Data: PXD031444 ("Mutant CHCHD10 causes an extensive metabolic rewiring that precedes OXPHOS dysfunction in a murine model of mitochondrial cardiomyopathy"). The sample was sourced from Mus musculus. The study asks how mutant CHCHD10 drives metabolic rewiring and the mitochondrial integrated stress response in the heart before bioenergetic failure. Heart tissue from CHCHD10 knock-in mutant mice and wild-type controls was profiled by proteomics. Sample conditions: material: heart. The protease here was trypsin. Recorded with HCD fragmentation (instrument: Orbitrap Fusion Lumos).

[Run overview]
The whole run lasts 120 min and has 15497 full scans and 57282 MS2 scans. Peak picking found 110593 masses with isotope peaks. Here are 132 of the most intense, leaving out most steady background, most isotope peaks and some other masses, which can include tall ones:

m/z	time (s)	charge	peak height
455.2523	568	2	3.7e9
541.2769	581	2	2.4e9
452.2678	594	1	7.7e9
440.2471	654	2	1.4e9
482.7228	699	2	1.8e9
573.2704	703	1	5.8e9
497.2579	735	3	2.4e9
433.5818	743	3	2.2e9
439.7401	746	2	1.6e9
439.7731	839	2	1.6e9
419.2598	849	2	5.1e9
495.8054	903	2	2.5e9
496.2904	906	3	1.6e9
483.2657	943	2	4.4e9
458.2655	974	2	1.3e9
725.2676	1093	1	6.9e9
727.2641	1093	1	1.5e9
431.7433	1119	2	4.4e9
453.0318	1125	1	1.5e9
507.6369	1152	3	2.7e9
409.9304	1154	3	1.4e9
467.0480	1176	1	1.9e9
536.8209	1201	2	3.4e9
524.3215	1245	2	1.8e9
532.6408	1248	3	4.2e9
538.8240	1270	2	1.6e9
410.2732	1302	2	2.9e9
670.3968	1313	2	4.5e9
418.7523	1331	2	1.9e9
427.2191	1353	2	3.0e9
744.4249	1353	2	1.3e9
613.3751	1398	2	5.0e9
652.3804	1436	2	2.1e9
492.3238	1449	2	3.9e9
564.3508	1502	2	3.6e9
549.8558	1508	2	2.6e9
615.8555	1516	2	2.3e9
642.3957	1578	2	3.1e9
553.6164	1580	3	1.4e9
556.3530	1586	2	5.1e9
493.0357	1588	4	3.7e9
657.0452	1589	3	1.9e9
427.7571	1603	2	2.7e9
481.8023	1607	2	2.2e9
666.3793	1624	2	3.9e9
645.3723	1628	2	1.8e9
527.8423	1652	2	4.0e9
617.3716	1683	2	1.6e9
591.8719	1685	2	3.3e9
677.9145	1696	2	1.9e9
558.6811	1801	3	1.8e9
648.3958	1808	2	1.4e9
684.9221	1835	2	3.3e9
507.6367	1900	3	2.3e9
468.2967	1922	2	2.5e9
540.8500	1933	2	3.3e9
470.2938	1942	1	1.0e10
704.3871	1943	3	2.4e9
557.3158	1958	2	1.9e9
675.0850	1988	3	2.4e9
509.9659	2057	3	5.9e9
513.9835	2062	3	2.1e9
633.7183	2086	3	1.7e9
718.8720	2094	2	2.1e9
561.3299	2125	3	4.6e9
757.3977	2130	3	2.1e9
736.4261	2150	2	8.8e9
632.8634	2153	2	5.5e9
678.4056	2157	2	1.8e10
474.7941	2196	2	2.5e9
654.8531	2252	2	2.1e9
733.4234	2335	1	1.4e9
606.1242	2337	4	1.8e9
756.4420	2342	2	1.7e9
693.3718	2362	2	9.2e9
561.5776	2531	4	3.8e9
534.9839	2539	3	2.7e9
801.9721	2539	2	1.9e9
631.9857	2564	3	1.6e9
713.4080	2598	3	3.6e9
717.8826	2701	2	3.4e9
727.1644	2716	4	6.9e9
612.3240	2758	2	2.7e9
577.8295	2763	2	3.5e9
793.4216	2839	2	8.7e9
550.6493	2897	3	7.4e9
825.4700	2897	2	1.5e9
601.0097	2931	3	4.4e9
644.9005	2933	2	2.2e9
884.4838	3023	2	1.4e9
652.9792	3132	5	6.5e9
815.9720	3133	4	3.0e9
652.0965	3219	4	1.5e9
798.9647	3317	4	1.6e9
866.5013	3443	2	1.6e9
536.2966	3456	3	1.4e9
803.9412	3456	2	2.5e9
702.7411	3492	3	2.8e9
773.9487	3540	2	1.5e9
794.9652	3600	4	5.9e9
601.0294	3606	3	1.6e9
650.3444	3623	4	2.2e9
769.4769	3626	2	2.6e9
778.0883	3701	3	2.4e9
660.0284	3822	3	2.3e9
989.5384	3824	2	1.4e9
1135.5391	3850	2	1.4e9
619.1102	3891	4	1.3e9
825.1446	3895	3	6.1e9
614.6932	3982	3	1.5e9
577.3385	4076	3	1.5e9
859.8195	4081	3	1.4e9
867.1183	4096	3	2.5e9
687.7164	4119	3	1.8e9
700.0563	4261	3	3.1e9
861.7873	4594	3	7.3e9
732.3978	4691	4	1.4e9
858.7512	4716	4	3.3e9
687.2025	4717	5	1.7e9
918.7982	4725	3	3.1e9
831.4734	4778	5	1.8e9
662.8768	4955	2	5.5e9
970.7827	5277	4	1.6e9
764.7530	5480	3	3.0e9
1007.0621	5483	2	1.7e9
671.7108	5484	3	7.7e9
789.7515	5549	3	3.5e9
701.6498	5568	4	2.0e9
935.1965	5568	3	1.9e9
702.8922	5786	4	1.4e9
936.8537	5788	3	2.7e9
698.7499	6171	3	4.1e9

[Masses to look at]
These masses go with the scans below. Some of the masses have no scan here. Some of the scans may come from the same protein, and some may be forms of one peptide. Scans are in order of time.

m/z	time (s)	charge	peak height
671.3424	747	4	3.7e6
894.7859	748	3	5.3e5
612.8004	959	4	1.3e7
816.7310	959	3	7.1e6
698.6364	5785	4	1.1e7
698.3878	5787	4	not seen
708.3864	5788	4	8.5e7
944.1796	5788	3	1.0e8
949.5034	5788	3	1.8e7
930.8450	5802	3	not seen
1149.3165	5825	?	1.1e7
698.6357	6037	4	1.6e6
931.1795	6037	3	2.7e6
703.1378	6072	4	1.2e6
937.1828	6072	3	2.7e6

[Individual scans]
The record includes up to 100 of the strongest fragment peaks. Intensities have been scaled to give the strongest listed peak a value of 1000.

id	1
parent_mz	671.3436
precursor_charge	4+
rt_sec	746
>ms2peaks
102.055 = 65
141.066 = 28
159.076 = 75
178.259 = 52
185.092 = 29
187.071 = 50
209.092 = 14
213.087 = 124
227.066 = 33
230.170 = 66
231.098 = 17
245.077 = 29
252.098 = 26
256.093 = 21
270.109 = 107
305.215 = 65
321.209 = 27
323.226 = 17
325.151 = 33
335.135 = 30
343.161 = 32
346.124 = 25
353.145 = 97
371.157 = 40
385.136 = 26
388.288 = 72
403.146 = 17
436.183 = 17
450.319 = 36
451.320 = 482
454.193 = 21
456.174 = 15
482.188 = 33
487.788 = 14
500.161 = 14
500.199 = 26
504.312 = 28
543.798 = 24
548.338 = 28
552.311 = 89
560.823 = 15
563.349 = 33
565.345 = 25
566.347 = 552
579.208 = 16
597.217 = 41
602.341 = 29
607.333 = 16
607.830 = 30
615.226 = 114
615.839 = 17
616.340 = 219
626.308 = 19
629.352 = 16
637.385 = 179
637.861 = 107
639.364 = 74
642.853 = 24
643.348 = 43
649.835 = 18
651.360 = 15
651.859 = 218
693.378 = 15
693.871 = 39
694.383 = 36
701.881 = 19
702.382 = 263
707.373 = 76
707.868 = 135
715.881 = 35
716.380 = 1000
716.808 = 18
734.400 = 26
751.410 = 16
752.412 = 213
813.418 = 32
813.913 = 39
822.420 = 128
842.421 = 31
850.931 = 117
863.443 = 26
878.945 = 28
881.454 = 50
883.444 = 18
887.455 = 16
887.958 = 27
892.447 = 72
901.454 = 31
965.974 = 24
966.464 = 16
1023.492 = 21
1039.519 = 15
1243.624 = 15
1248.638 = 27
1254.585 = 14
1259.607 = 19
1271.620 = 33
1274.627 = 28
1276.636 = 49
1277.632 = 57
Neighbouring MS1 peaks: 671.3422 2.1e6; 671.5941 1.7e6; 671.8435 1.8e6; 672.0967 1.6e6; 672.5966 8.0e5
Putative IDs:
- QK[TMTpro]QREEQAEPDGTEDADK[TMTpro] (confident, 99%)
Protein: Myosin-6 (Myh6, Q02566)
Ion assignments: 716.380 = b9^2+, 566.347 = y2, 451.320 = y1, 616.340 = b7^2+, 651.859 = b8^2+, 752.412 = y4, 637.385 = y3, 707.868 = b9-NH3^2+, 822.420 = b11^2+, 213.087 = PD internal, 850.931 = b12^2+, 615.226 = PDGTED internal, 270.109 = PDG internal, 552.311 = b6^2+, 707.373 = b9-H2O^2+, 159.076 = GT internal, 892.447 = b13-H2O^2+, 305.215 = whole tag, 102.055 = E immonium, 187.071 = DA internal, 881.454 = y5, 643.348 = b8-NH3^2+, 371.157 = PDGT internal, 813.913 = b11-NH3^2+, 227.066 = ED-H2O internal, 813.418 = b11-H2O^2+, 901.454 = b13^2+, 842.421 = b12-NH3^2+, 607.830 = b7-NH3^2+, 245.077 = ED internal, 185.092 = PD-CO internal, 141.066 = GT-H2O internal, 548.338 = y2-H2O, 863.443 = y5-H2O, 734.400 = y4-H2O, 500.199 = PDGTE internal, 346.124 = TED internal, 543.798 = b6-NH3^2+, 642.853 = b8-H2O^2+, 965.974 = b14^2+, 1023.492 = b15^2+, 626.308 = y9^2+, 403.146 = DGTE internal, 231.098 = TE internal, 607.333 = b7-H2O^2+, 1039.519 = y7, 487.788 = b5^2+

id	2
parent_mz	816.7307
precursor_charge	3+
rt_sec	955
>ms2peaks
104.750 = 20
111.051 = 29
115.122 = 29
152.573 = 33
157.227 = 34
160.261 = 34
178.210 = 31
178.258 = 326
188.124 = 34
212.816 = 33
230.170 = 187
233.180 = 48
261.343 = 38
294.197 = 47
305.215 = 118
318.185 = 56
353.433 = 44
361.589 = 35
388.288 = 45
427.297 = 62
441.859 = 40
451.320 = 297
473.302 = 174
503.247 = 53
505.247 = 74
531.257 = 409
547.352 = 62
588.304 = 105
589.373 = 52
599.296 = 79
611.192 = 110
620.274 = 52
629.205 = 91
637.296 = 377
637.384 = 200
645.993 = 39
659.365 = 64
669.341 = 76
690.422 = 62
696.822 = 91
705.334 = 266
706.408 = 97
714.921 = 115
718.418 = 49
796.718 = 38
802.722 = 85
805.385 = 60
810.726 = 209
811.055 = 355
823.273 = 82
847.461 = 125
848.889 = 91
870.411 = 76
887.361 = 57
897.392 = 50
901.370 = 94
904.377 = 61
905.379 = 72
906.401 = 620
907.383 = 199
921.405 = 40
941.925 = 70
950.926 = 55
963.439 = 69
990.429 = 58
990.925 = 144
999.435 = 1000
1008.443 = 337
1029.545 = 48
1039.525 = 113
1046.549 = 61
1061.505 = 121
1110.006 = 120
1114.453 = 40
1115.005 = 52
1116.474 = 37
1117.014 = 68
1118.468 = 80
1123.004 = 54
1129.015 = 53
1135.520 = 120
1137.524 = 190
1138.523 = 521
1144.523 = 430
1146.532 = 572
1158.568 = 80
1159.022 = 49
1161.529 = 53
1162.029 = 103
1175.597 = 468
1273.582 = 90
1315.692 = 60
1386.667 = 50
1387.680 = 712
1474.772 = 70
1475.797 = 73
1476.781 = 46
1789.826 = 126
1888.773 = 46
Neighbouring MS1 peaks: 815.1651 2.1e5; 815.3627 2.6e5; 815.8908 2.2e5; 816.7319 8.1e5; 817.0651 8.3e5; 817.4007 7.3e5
Compared with scan 1, the neutral mass is about 234.18 Da lighter. Shared peaks include scan 1's y1 and y3. Shifted by that mass, divided by the ion's charge: scan 1's b14^2+ to 848.889 (b12^2+ here), b15^2+ to 906.401 (b13^2+ here).
Putative IDs:
- [TMTpro]-QREEQAEPDGTEDADK[TMTpro], carrying a sodium ion in place of a proton (+21.982 Da) at an undetermined site (probable, 90%)
Protein: Myosin-6 (Myh6, Q02566)
Ion assignments: 999.435 = b15^2+, 1387.680 = b9, 906.401 = b13^2+, 1175.597 = b7, 531.257 = y7^2+, 637.296 = y9^2+, 811.055 = precursor-NH3^3+, 451.320 = y1, 810.726 = precursor-H2O^3+, 637.384 = y3, 990.925 = b15-NH3^2+, 847.461 = b4, 1061.505 = y7, 305.215 = whole tag, 588.304 = b7^2+, 848.889 = b12^2+, 1273.582 = y9, 1158.568 = b7-NH3, 941.925 = b14^2+, 690.422 = a3, 1046.549 = b6, 990.429 = b15-H2O^2+, 589.373 = b2, 897.392 = b13-H2O^2+, 718.418 = b3, 921.405 = y14-H2O^2+

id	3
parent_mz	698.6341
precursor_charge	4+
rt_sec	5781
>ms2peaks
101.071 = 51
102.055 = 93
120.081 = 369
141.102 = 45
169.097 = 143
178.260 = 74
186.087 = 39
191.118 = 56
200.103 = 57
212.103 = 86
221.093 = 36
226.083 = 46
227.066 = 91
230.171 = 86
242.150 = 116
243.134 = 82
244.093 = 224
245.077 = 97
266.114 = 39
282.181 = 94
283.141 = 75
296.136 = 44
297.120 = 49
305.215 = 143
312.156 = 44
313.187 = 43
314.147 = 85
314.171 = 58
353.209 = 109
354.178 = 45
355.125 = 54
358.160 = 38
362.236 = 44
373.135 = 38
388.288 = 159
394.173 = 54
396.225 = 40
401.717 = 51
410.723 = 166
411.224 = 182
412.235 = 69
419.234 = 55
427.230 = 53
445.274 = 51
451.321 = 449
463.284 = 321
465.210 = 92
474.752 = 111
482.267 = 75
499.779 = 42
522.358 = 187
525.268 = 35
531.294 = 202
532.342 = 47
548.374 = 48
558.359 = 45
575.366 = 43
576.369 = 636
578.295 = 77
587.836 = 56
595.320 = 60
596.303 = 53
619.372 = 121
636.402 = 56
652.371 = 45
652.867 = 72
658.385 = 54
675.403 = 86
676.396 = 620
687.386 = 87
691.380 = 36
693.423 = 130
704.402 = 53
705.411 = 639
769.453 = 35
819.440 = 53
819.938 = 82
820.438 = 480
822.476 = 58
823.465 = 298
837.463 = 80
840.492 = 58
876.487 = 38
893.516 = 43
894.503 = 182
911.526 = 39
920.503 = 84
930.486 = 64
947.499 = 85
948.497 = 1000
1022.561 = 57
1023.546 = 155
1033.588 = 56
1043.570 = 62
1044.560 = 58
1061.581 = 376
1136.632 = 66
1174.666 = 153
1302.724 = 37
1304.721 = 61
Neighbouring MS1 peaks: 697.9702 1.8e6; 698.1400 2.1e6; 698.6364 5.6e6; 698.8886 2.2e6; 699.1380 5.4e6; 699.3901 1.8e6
Putative IDs: unassigned

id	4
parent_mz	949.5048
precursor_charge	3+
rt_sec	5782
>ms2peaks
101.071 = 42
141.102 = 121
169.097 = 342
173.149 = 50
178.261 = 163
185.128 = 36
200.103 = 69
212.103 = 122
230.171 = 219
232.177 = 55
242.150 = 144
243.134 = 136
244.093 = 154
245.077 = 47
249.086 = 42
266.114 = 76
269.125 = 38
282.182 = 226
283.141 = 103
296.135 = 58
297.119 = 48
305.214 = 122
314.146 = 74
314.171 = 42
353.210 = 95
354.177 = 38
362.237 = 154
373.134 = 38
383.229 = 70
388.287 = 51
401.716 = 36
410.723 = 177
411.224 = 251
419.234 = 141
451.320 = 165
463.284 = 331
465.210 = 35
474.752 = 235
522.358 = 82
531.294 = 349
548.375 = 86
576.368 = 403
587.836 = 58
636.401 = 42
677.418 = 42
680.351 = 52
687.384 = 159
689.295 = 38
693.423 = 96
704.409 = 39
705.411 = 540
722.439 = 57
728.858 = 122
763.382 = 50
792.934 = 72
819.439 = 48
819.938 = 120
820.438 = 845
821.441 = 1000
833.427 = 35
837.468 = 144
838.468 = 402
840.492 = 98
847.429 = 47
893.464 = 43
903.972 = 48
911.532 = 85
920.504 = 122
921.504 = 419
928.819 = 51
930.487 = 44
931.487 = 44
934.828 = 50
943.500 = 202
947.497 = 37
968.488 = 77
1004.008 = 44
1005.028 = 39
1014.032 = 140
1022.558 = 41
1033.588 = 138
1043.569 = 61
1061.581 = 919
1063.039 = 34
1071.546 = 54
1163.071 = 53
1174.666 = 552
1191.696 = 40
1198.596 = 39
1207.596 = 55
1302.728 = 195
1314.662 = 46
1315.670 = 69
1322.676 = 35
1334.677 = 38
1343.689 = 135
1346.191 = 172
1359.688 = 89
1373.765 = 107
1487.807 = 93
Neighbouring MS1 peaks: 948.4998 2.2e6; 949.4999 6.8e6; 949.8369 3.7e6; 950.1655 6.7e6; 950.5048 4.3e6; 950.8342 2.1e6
Putative IDs:
- [TMTpro]-GTLEDQIIQANPALEAFGNAK[TMTpro], carrying a potassium ion in place of a proton (+37.956 Da) at an undetermined site (probable, 90%)
Protein: Myosin-6 (Myh6, Q02566) (or a close relative)
Ion assignments: 1061.581 = b7, 820.438 = b5, 1174.666 = b8, 705.411 = b4, 576.368 = b3, 169.097 = PA internal, 463.284 = b2, 282.182 = PAL internal, 943.500 = precursor-H2O^3+, 1302.728 = b9, 451.320 = y1, 362.237 = b1, 244.093 = DQ internal, 242.150 = QI internal, 1014.032 = y16^2+, 1033.588 = a7, 243.134 = LE internal, 728.858 = y11-NH3^2+, 212.103 = NP internal, 305.214 = whole tag, 141.102 = PA-CO internal, 1373.765 = b10, 283.141 = ANP internal, 840.492 = y5, 693.423 = y4, 1487.807 = b11, 548.375 = a3, 911.532 = y6, 522.358 = y2, 314.146 = QAN internal, 200.103 = QA internal, 1043.569 = b7-H2O, 1071.546 = y17^2+, 680.351 = y10^2+, 245.077 = ED internal, 931.487 = b6-H2O M+1, 930.487 = b6-H2O, 893.464 = y14^2+, 677.418 = a4, 636.401 = y3, 101.071 = Q immonium, 1005.028 = y16-H2O^2+, 354.177 = ANPA internal, 373.134 = EDQ internal, 185.128 = AL internal, 1063.039 = y17-NH3^2+

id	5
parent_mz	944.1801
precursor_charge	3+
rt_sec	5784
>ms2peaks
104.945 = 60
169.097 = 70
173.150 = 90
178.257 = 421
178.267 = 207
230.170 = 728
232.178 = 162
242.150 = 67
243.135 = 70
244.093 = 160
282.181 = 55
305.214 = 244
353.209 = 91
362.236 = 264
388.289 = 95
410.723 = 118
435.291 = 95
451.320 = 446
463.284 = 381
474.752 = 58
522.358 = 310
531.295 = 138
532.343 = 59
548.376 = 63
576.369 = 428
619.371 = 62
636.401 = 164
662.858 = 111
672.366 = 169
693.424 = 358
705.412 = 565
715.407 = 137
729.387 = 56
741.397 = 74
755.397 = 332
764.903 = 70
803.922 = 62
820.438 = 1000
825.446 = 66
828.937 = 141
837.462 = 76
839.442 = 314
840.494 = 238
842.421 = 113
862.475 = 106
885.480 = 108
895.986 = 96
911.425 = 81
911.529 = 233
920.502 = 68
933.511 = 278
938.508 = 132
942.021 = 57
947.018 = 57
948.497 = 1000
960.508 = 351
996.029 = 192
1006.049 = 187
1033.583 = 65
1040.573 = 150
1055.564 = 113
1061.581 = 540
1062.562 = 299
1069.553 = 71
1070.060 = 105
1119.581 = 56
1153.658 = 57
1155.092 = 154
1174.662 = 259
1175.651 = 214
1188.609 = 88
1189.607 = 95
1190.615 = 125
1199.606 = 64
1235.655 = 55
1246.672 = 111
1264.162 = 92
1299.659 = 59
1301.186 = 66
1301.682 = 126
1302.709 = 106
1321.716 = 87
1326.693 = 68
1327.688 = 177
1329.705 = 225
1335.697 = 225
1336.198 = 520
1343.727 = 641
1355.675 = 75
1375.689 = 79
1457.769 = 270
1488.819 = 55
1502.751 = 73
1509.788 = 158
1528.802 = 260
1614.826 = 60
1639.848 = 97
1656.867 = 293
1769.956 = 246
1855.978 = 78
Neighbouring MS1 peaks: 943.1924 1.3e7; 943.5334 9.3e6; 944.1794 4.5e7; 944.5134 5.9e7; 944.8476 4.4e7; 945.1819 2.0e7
Relative to scan 4, this peptide measures about 15.97 Da lighter. Recurring here: that scan's b7, b8, y1, y2, y3, y4, y5 and y6. Shifted by that mass, divided by the ion's charge: scan 4's y10^2+ to 672.366, y14^2+ to 885.480, y16^2+ to 1006.049.
Putative IDs:
- [TMTpro]-GTLEDQIIQANPALEAFGNAK[TMTpro] plus a sodium ion in place of a proton (+21.982 Da), site not determined (probable, 90%)
Protein: Myosin-6 (Myh6, Q02566) (or a close relative)
Ion assignments: 820.438 = b5, 948.497 = b6, 1343.727 = y10, 705.412 = b4, 1061.581 = b7, 451.320 = y1, 576.369 = b3, 463.284 = b2, 693.424 = y4, 522.358 = y2, 1062.562 = y7, 1656.867 = y13, 933.511 = y15-NH3^2+, 1457.769 = y11, 362.236 = b1, 1528.802 = y12, 1174.662 = b8, 1769.956 = y14, 305.214 = whole tag, 840.494 = y5, 911.529 = y6, 1006.049 = y16^2+, 672.366 = y10^2+, 636.401 = y3, 244.093 = DQ internal, 828.937 = y13^2+, 938.508 = precursor-NH3^3+, 1246.672 = y9, 885.480 = y14^2+, 1639.848 = y13-NH3, 435.291 = a2, 764.903 = y12^2+, 169.097 = PA internal, 243.135 = LE internal, 1326.693 = y10-NH3, 920.502 = a6, 242.150 = QI internal, 1033.583 = a7, 548.376 = a3, 619.371 = y3-NH3, 942.021 = y15^2+, 729.387 = y11^2+, 1119.581 = y18-NH3^2+, 282.181 = PAL internal

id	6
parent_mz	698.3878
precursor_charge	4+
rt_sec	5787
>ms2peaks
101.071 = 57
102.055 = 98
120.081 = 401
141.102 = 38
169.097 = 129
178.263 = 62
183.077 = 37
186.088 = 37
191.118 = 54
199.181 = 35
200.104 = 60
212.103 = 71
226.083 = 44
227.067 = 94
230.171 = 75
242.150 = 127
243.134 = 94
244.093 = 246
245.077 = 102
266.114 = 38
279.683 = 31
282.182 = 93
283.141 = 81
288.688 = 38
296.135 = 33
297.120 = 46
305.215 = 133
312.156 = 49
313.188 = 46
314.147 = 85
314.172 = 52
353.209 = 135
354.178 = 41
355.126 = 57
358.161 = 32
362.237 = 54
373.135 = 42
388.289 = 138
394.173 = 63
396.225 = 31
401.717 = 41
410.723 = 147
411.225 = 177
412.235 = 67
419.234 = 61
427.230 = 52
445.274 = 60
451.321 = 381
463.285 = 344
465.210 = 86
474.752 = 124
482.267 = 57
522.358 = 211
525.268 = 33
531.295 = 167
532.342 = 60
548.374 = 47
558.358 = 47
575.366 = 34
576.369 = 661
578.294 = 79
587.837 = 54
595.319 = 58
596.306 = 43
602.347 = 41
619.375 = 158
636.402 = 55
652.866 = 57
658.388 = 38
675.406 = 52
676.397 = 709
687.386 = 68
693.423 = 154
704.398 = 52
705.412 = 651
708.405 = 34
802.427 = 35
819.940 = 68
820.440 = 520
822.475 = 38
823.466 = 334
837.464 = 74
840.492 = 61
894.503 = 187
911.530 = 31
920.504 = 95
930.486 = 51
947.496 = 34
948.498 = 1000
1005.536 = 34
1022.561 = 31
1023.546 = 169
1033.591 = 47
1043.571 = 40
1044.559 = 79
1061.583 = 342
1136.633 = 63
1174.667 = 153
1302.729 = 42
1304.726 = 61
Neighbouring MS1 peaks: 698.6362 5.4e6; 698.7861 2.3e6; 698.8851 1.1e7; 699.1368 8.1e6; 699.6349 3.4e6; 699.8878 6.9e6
Compared with scan 5, the neutral mass is about 40.00 Da lighter. Shared peaks include that scan's b7, b8, y1, y2, y3, y4, y5 and y6. Shifted by that mass: that scan's y7 to 1022.561.
Putative IDs:
- [TMTpro]-GTLEDQIIQANPALE[Dehydrated]AFGNAK[TMTpro] (probable, 85%)
Protein: Myosin-6 (Myh6, Q02566) (or a close relative)
Ion assignments: 948.498 = b6, 676.397 = y4-NH3, 576.369 = b3, 705.412 = b4, 820.440 = b5, 120.081 = F immonium, 451.321 = y1, 463.285 = b2, 1061.583 = b7, 823.466 = y5-NH3, 244.093 = DQ internal, 522.358 = y2, 894.503 = y6-NH3, 619.375 = y3-NH3, 693.423 = y4, 1174.667 = b8, 305.215 = whole tag, 169.097 = PA internal, 242.150 = QI internal, 245.077 = ED internal, 102.055 = E immonium, 920.504 = a6, 243.134 = LE internal, 227.067 = ED-H2O internal, 282.182 = PAL internal, 314.147 = QAN internal, 283.141 = ANP internal, 1044.559 = b7-NH3, 212.103 = NP internal, 412.235 = y5-NH3^2+, 840.492 = y5, 200.104 = QA internal, 445.274 = b2-H2O, 355.126 = EDQ-H2O internal, 101.071 = Q immonium, 636.402 = y3, 362.237 = b1, 427.230 = IQAN internal, 930.486 = b6-H2O, 548.374 = a3, 558.358 = b3-H2O, 1033.591 = a7, 313.188 = IQA internal, 1302.729 = b9, 373.135 = EDQ internal, 354.178 = ANPA internal, 1043.571 = y17^2+, 141.102 = PA-CO internal, 183.077 = E[Dehydrated]A internal, 186.088 = AN internal, 802.427 = b5-H2O, 1005.536 = y7-NH3, 358.161 = LED internal, 396.225 = NPAL internal, 911.530 = y6, 1022.561 = y7

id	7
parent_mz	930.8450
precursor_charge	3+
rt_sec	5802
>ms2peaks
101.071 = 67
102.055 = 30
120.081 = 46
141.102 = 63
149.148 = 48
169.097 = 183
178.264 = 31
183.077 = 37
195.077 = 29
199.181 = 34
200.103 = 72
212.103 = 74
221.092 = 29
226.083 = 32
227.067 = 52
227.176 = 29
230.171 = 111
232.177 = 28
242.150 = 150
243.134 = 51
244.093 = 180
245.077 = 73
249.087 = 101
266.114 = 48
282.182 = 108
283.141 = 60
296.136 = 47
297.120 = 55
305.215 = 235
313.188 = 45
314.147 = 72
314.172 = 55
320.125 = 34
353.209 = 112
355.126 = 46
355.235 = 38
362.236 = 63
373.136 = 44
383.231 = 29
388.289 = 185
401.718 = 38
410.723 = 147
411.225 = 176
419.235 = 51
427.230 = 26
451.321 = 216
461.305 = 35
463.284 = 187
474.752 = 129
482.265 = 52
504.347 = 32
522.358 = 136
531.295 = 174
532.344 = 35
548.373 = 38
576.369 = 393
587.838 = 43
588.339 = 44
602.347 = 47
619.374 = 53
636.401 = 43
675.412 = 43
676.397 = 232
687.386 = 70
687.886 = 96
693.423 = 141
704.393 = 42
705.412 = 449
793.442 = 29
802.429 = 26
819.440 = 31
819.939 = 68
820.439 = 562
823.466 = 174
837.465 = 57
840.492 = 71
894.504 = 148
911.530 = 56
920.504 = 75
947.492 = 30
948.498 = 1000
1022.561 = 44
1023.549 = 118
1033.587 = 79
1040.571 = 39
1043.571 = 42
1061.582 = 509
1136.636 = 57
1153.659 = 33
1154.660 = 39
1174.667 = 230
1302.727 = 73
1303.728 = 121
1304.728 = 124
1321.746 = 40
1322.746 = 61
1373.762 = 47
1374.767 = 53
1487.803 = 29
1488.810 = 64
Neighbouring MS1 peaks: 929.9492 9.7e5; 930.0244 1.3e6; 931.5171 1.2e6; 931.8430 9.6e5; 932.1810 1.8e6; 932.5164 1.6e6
Same neutral mass and time as scan 6, whose b9, y2, y3, y4, y5, y6, y7 and y17^2+ recur. So this is probably the same peptide, though this scan can't settle it alone.
Putative IDs: not identified

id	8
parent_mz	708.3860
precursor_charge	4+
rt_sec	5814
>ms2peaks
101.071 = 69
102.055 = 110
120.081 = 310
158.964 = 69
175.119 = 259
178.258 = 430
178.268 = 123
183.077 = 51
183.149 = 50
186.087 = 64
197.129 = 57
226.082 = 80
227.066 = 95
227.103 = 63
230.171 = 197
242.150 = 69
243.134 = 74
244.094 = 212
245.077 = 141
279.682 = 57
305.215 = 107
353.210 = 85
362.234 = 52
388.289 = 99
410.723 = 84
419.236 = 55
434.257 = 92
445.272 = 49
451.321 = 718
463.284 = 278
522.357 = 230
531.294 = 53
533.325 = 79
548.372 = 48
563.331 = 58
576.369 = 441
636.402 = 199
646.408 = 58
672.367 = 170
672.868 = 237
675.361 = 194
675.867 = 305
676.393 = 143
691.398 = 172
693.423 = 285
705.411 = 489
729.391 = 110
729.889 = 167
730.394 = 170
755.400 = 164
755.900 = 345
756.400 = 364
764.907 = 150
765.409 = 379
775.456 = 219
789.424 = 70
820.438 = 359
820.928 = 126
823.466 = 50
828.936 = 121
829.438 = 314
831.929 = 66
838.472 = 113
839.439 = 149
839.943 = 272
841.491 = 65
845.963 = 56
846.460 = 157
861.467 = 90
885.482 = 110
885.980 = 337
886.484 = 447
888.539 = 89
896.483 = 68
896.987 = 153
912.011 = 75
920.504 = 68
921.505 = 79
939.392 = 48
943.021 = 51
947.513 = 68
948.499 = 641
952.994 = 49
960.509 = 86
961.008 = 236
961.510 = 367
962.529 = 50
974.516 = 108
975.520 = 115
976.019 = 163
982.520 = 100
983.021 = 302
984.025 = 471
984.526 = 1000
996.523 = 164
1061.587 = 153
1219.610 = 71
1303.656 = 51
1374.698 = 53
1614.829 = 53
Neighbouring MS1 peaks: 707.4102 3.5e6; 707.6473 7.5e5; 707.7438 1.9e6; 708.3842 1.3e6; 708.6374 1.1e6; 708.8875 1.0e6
Same neutral mass as scan 5, at another charge and at about the same time. Shared peaks include that scan's y2, y3, y4, y10^2+, y11^2+, y12^2+, y13^2+ and y14^2+.
Putative IDs:
- [TMTpro]-GTLEDQIIQANPALEAFGNAK[TMTpro] + a sodium ion in place of a proton (+21.982 Da) (site open) (probable, 90%)
Protein: Myosin-6 (Myh6, Q02566) (or a close relative)
Ion assignments: 451.321 = y1, 948.499 = b6, 705.411 = b4, 576.369 = b3, 756.400 = y12-NH3^2+, 820.438 = b5, 755.900 = y12-H2O^2+, 120.081 = F immonium, 693.423 = y4, 463.284 = b2, 672.868 = y10^2+ M+1, 522.357 = y2, 636.402 = y3, 730.394 = y11^2+ M+2, 672.367 = y10^2+, 729.889 = y11^2+ M+1, 1061.587 = b7, 764.907 = y12^2+, 676.393 = y4-NH3, 828.936 = y13^2+, 729.391 = y11^2+, 102.055 = E immonium, 885.482 = y14^2+, 305.215 = whole tag, 921.505 = a6 M+1, 101.071 = Q immonium, 920.504 = a6, 362.234 = b1, 823.466 = y5-NH3, 445.272 = b2-H2O, 548.372 = a3

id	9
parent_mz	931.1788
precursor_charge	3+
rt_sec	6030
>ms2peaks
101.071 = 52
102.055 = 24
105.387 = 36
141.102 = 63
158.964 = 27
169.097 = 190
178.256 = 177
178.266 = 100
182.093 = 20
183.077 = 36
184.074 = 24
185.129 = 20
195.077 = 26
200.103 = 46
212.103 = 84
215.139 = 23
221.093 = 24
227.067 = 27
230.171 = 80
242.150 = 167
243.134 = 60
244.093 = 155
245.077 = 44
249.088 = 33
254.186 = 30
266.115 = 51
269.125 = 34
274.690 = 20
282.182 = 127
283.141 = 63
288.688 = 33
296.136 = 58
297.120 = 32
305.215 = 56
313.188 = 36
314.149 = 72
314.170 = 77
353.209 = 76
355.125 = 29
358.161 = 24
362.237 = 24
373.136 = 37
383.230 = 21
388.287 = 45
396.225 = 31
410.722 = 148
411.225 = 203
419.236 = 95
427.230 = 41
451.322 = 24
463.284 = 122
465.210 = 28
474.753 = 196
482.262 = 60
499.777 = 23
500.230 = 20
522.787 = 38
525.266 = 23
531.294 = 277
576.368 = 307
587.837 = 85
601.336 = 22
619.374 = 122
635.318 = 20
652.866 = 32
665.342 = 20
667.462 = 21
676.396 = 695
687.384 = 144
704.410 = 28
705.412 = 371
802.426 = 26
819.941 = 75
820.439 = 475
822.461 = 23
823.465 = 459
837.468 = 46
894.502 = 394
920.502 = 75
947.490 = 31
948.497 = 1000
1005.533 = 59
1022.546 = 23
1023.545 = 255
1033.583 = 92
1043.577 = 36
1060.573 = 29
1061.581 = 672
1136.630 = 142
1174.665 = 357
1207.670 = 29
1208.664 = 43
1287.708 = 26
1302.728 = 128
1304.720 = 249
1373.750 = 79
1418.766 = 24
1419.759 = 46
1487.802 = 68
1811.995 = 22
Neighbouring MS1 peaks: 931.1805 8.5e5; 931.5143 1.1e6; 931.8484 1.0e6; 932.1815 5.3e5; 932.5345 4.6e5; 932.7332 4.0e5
Relative to scan 6, this peptide measures about 0.99 Da heavier. Recurring here: scan 6's b3, b4, b5, b6, b7, b8, b9 and y1. Shifted by that mass: scan 6's y7 to 1023.545.
Putative IDs:
- [TMTpro]-GTLEDQIIQANPALEAFGN[Ammonia-loss]AK[TMTpro] (likely, 75%)
Protein: Myosin-6 (Myh6, Q02566) (or a close relative), if the peptide is right
Ion assignments: 948.497 = b6, 676.396 = y4, 1061.581 = b7, 820.439 = b5, 823.465 = y5, 894.502 = y6, 705.412 = b4, 1174.665 = b8, 576.368 = b3, 1023.545 = y7, 1304.720 = y10, 411.225 = PALE internal, 169.097 = PA internal, 242.150 = QI internal, 244.093 = DQ internal, 1136.630 = y8, 1302.728 = b9, 282.182 = PAL internal, 463.284 = b2, 619.374 = y3, 1033.583 = a7, 212.103 = NP internal, 314.170 = ALE internal, 920.502 = a6, 314.149 = QAN internal, 1487.802 = b11, 141.102 = PA-CO internal, 283.141 = ANP internal, 482.262 = PALEA internal, 243.134 = LE internal, 1005.533 = y7-H2O, 305.215 = whole tag, 101.071 = Q immonium, 200.103 = QA internal, 245.077 = ED internal, 427.230 = IQAN internal, 373.136 = EDQ internal, 1043.577 = b7-H2O, 313.188 = IQA internal, 652.866 = y10^2+, 396.225 = NPAL internal, 355.125 = EDQ-H2O internal, 1207.670 = y9, 227.067 = ED-H2O internal, 802.426 = b5-H2O, 358.161 = LED internal, 362.237 = b1, 451.322 = y1, 1418.766 = y11, 102.055 = E immonium, 215.139 = TL internal, 185.129 = AL internal

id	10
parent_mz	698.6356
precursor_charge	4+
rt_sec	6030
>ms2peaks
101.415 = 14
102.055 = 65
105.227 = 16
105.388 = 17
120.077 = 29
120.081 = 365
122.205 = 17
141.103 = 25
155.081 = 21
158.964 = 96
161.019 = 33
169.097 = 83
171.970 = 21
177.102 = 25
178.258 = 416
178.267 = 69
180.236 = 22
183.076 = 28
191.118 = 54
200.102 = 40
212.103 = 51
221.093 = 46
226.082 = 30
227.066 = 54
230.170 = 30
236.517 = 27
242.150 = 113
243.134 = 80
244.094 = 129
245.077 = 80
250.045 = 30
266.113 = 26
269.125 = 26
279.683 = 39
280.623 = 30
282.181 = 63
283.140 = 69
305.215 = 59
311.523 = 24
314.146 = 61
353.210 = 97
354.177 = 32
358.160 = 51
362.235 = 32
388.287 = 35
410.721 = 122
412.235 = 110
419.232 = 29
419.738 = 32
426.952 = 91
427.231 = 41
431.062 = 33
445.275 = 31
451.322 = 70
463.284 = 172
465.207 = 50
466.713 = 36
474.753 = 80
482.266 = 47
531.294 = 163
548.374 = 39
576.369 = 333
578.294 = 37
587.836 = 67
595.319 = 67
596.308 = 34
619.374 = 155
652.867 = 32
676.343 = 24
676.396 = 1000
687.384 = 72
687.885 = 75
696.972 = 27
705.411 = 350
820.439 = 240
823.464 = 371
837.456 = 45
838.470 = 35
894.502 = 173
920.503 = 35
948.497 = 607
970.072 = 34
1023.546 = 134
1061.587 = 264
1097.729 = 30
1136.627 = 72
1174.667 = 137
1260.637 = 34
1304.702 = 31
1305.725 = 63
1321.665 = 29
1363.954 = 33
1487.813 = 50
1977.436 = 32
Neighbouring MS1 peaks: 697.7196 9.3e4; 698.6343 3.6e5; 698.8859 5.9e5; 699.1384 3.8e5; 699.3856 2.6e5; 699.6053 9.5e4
Relative to scan 6, the neutral mass is about 0.99 Da heavier. Recurring here: that scan's b2, b3, b4, b5, b6, b7, b8 and y1. Shifted by that mass: that scan's y7 to 1023.546.
Putative IDs:
- [TMTpro]-GTLEDQIIQANPALEAFGN[Ammonia-loss]AK[TMTpro] (likely, 75%)
Protein: Myosin-6 (Myh6, Q02566) (or a close relative), if the peptide is right
Ion assignments: 676.396 = y4, 948.497 = b6, 823.464 = y5, 120.081 = F immonium, 705.411 = b4, 576.369 = b3, 1061.587 = b7, 820.439 = b5, 894.502 = y6, 463.284 = b2, 619.374 = y3, 1174.667 = b8, 1023.546 = y7, 244.094 = DQ internal, 242.150 = QI internal, 412.235 = y5^2+, 169.097 = PA internal, 245.077 = ED internal, 243.134 = LE internal, 1136.627 = y8, 451.322 = y1, 283.140 = ANP internal, 102.055 = E immonium, 282.181 = PAL internal, 314.146 = QAN internal, 305.215 = whole tag, 227.066 = ED-H2O internal, 358.160 = LED internal, 212.103 = NP internal, 1487.813 = b11, 427.231 = IQAN internal, 200.102 = QA internal, 548.374 = a3, 920.503 = a6, 362.235 = b1, 652.867 = y10^2+, 354.177 = ANPA internal, 445.275 = b2-H2O, 226.082 = GN[Ammonia-loss]A internal, 141.103 = PA-CO internal

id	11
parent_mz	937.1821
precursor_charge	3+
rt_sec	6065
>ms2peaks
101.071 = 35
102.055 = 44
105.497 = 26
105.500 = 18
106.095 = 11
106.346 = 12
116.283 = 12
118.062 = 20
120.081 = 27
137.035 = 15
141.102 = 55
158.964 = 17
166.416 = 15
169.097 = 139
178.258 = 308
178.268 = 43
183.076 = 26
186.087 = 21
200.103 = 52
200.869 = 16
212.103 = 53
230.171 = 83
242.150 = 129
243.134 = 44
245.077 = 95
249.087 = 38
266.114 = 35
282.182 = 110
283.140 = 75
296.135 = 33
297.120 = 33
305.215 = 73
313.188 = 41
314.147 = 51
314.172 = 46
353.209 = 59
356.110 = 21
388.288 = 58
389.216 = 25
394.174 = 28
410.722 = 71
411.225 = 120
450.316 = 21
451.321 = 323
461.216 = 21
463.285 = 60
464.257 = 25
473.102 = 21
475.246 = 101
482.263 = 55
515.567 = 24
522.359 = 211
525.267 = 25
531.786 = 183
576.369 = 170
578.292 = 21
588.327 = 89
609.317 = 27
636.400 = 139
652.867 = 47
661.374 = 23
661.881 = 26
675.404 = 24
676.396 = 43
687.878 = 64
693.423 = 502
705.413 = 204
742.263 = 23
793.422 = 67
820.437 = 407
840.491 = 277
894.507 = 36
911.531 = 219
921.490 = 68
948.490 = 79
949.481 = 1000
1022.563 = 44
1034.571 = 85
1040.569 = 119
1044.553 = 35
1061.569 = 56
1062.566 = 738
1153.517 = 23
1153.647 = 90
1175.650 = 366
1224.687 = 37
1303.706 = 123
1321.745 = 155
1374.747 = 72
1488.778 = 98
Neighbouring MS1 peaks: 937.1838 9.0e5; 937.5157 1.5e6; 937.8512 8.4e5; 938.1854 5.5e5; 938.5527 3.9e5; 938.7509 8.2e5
Relative to scan 6, this peptide measures about 19.00 Da heavier. The peaks in common include that scan's b4, b5, y1, y2, y3, y4, y5 and y6.
Putative IDs:
- [TMTpro]-GTLEDQ[Deamidated]IIQANPALEAFGNAK[TMTpro] (confident, 99%)
Protein: Myosin-6 (Myh6, Q02566) (or a close relative)
Ion assignments: 949.481 = b6, 1062.566 = b7, 693.423 = y4, 820.437 = b5, 1175.650 = b8, 451.321 = y1, 840.491 = y5, 911.531 = y6, 522.359 = y2, 705.413 = b4, 576.369 = b3, 1321.745 = y10, 169.097 = PA internal, 636.400 = y3, 242.150 = IQ internal, 1303.706 = b9, 411.225 = PALE internal, 1040.569 = y7, 282.182 = PAL internal, 1488.778 = b11, 245.077 = ED internal, 1153.647 = y8, 1034.571 = a7, 283.140 = ANP internal, 305.215 = whole tag, 1374.747 = b10, 921.490 = a6, 463.285 = b2, 141.102 = PA-CO internal, 482.263 = PALEA internal, 212.103 = NP internal, 200.103 = QA internal, 314.147 = QAN internal, 652.867 = y10-NH3^2+, 314.172 = ALE internal, 1022.563 = y7-H2O, 243.134 = LE internal, 102.055 = E immonium, 676.396 = y4-NH3, 313.188 = IQA internal, 1224.687 = y9, 894.507 = y6-NH3, 101.071 = Q immonium, 1044.553 = b7-H2O, 120.081 = F immonium, 661.881 = y10^2+ M+1, 661.374 = y10^2+, 186.087 = AN internal

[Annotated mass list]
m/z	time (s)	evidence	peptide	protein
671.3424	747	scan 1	QK[TMTpro]QREEQAEPDGTEDADK[TMTpro]	Myh6
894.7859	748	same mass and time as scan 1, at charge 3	QK[TMTpro]QREEQAEPDGTEDADK[TMTpro]	Myh6
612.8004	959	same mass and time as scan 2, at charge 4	[TMTpro]-QREEQAEPDGTEDADK[TMTpro] + a sodium ion in place of a proton (+21.982 Da) (site open)	Myh6
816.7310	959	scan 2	[TMTpro]-QREEQAEPDGTEDADK[TMTpro] with a sodium ion in place of a proton (+21.982 Da); the site is not settled	Myh6
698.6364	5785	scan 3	unknown	-
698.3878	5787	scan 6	[TMTpro]-GTLEDQIIQANPALE[Dehydrated]AFGNAK[TMTpro]	Myh6 (or a close relative)
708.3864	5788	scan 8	[TMTpro]-GTLEDQIIQANPALEAFGNAK[TMTpro] + a sodium ion in place of a proton (+21.982 Da) (site open)	Myh6 (or a close relative)
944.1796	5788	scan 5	[TMTpro]-GTLEDQIIQANPALEAFGNAK[TMTpro], carrying a sodium ion in place of a proton (+21.982 Da) at an undetermined site	Myh6 (or a close relative)
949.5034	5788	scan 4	[TMTpro]-GTLEDQIIQANPALEAFGNAK[TMTpro], carrying a potassium ion in place of a proton (+37.956 Da) at an undetermined site	Myh6 (or a close relative)
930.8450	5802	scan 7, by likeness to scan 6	[TMTpro]-GTLEDQIIQANPALE[Dehydrated]AFGNAK[TMTpro]	Myh6 (or a close relative)
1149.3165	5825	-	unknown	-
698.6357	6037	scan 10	[TMTpro]-GTLEDQIIQANPALEAFGN[Ammonia-loss]AK[TMTpro] (uncertain)	Myh6 (or a close relative), if the peptide is right
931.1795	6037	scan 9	[TMTpro]-GTLEDQIIQANPALEAFGN[Ammonia-loss]AK[TMTpro] (uncertain)	Myh6 (or a close relative), if the peptide is right
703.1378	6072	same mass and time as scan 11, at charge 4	[TMTpro]-GTLEDQ[Deamidated]IIQANPALEAFGNAK[TMTpro]	Myh6 (or a close relative)
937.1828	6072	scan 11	[TMTpro]-GTLEDQ[Deamidated]IIQANPALEAFGNAK[TMTpro]	Myh6 (or a close relative)

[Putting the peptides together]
- Scans 1, 2, 4, 5, 6, 8 and 11: 3 peptides of Myosin-6 (Myh6, Q02566). These scans cover residues 215-235 and 367-384 of its 1938 residues. 1 of the peptides could also come from a close relative. Scans 9 and 10 may belong here too.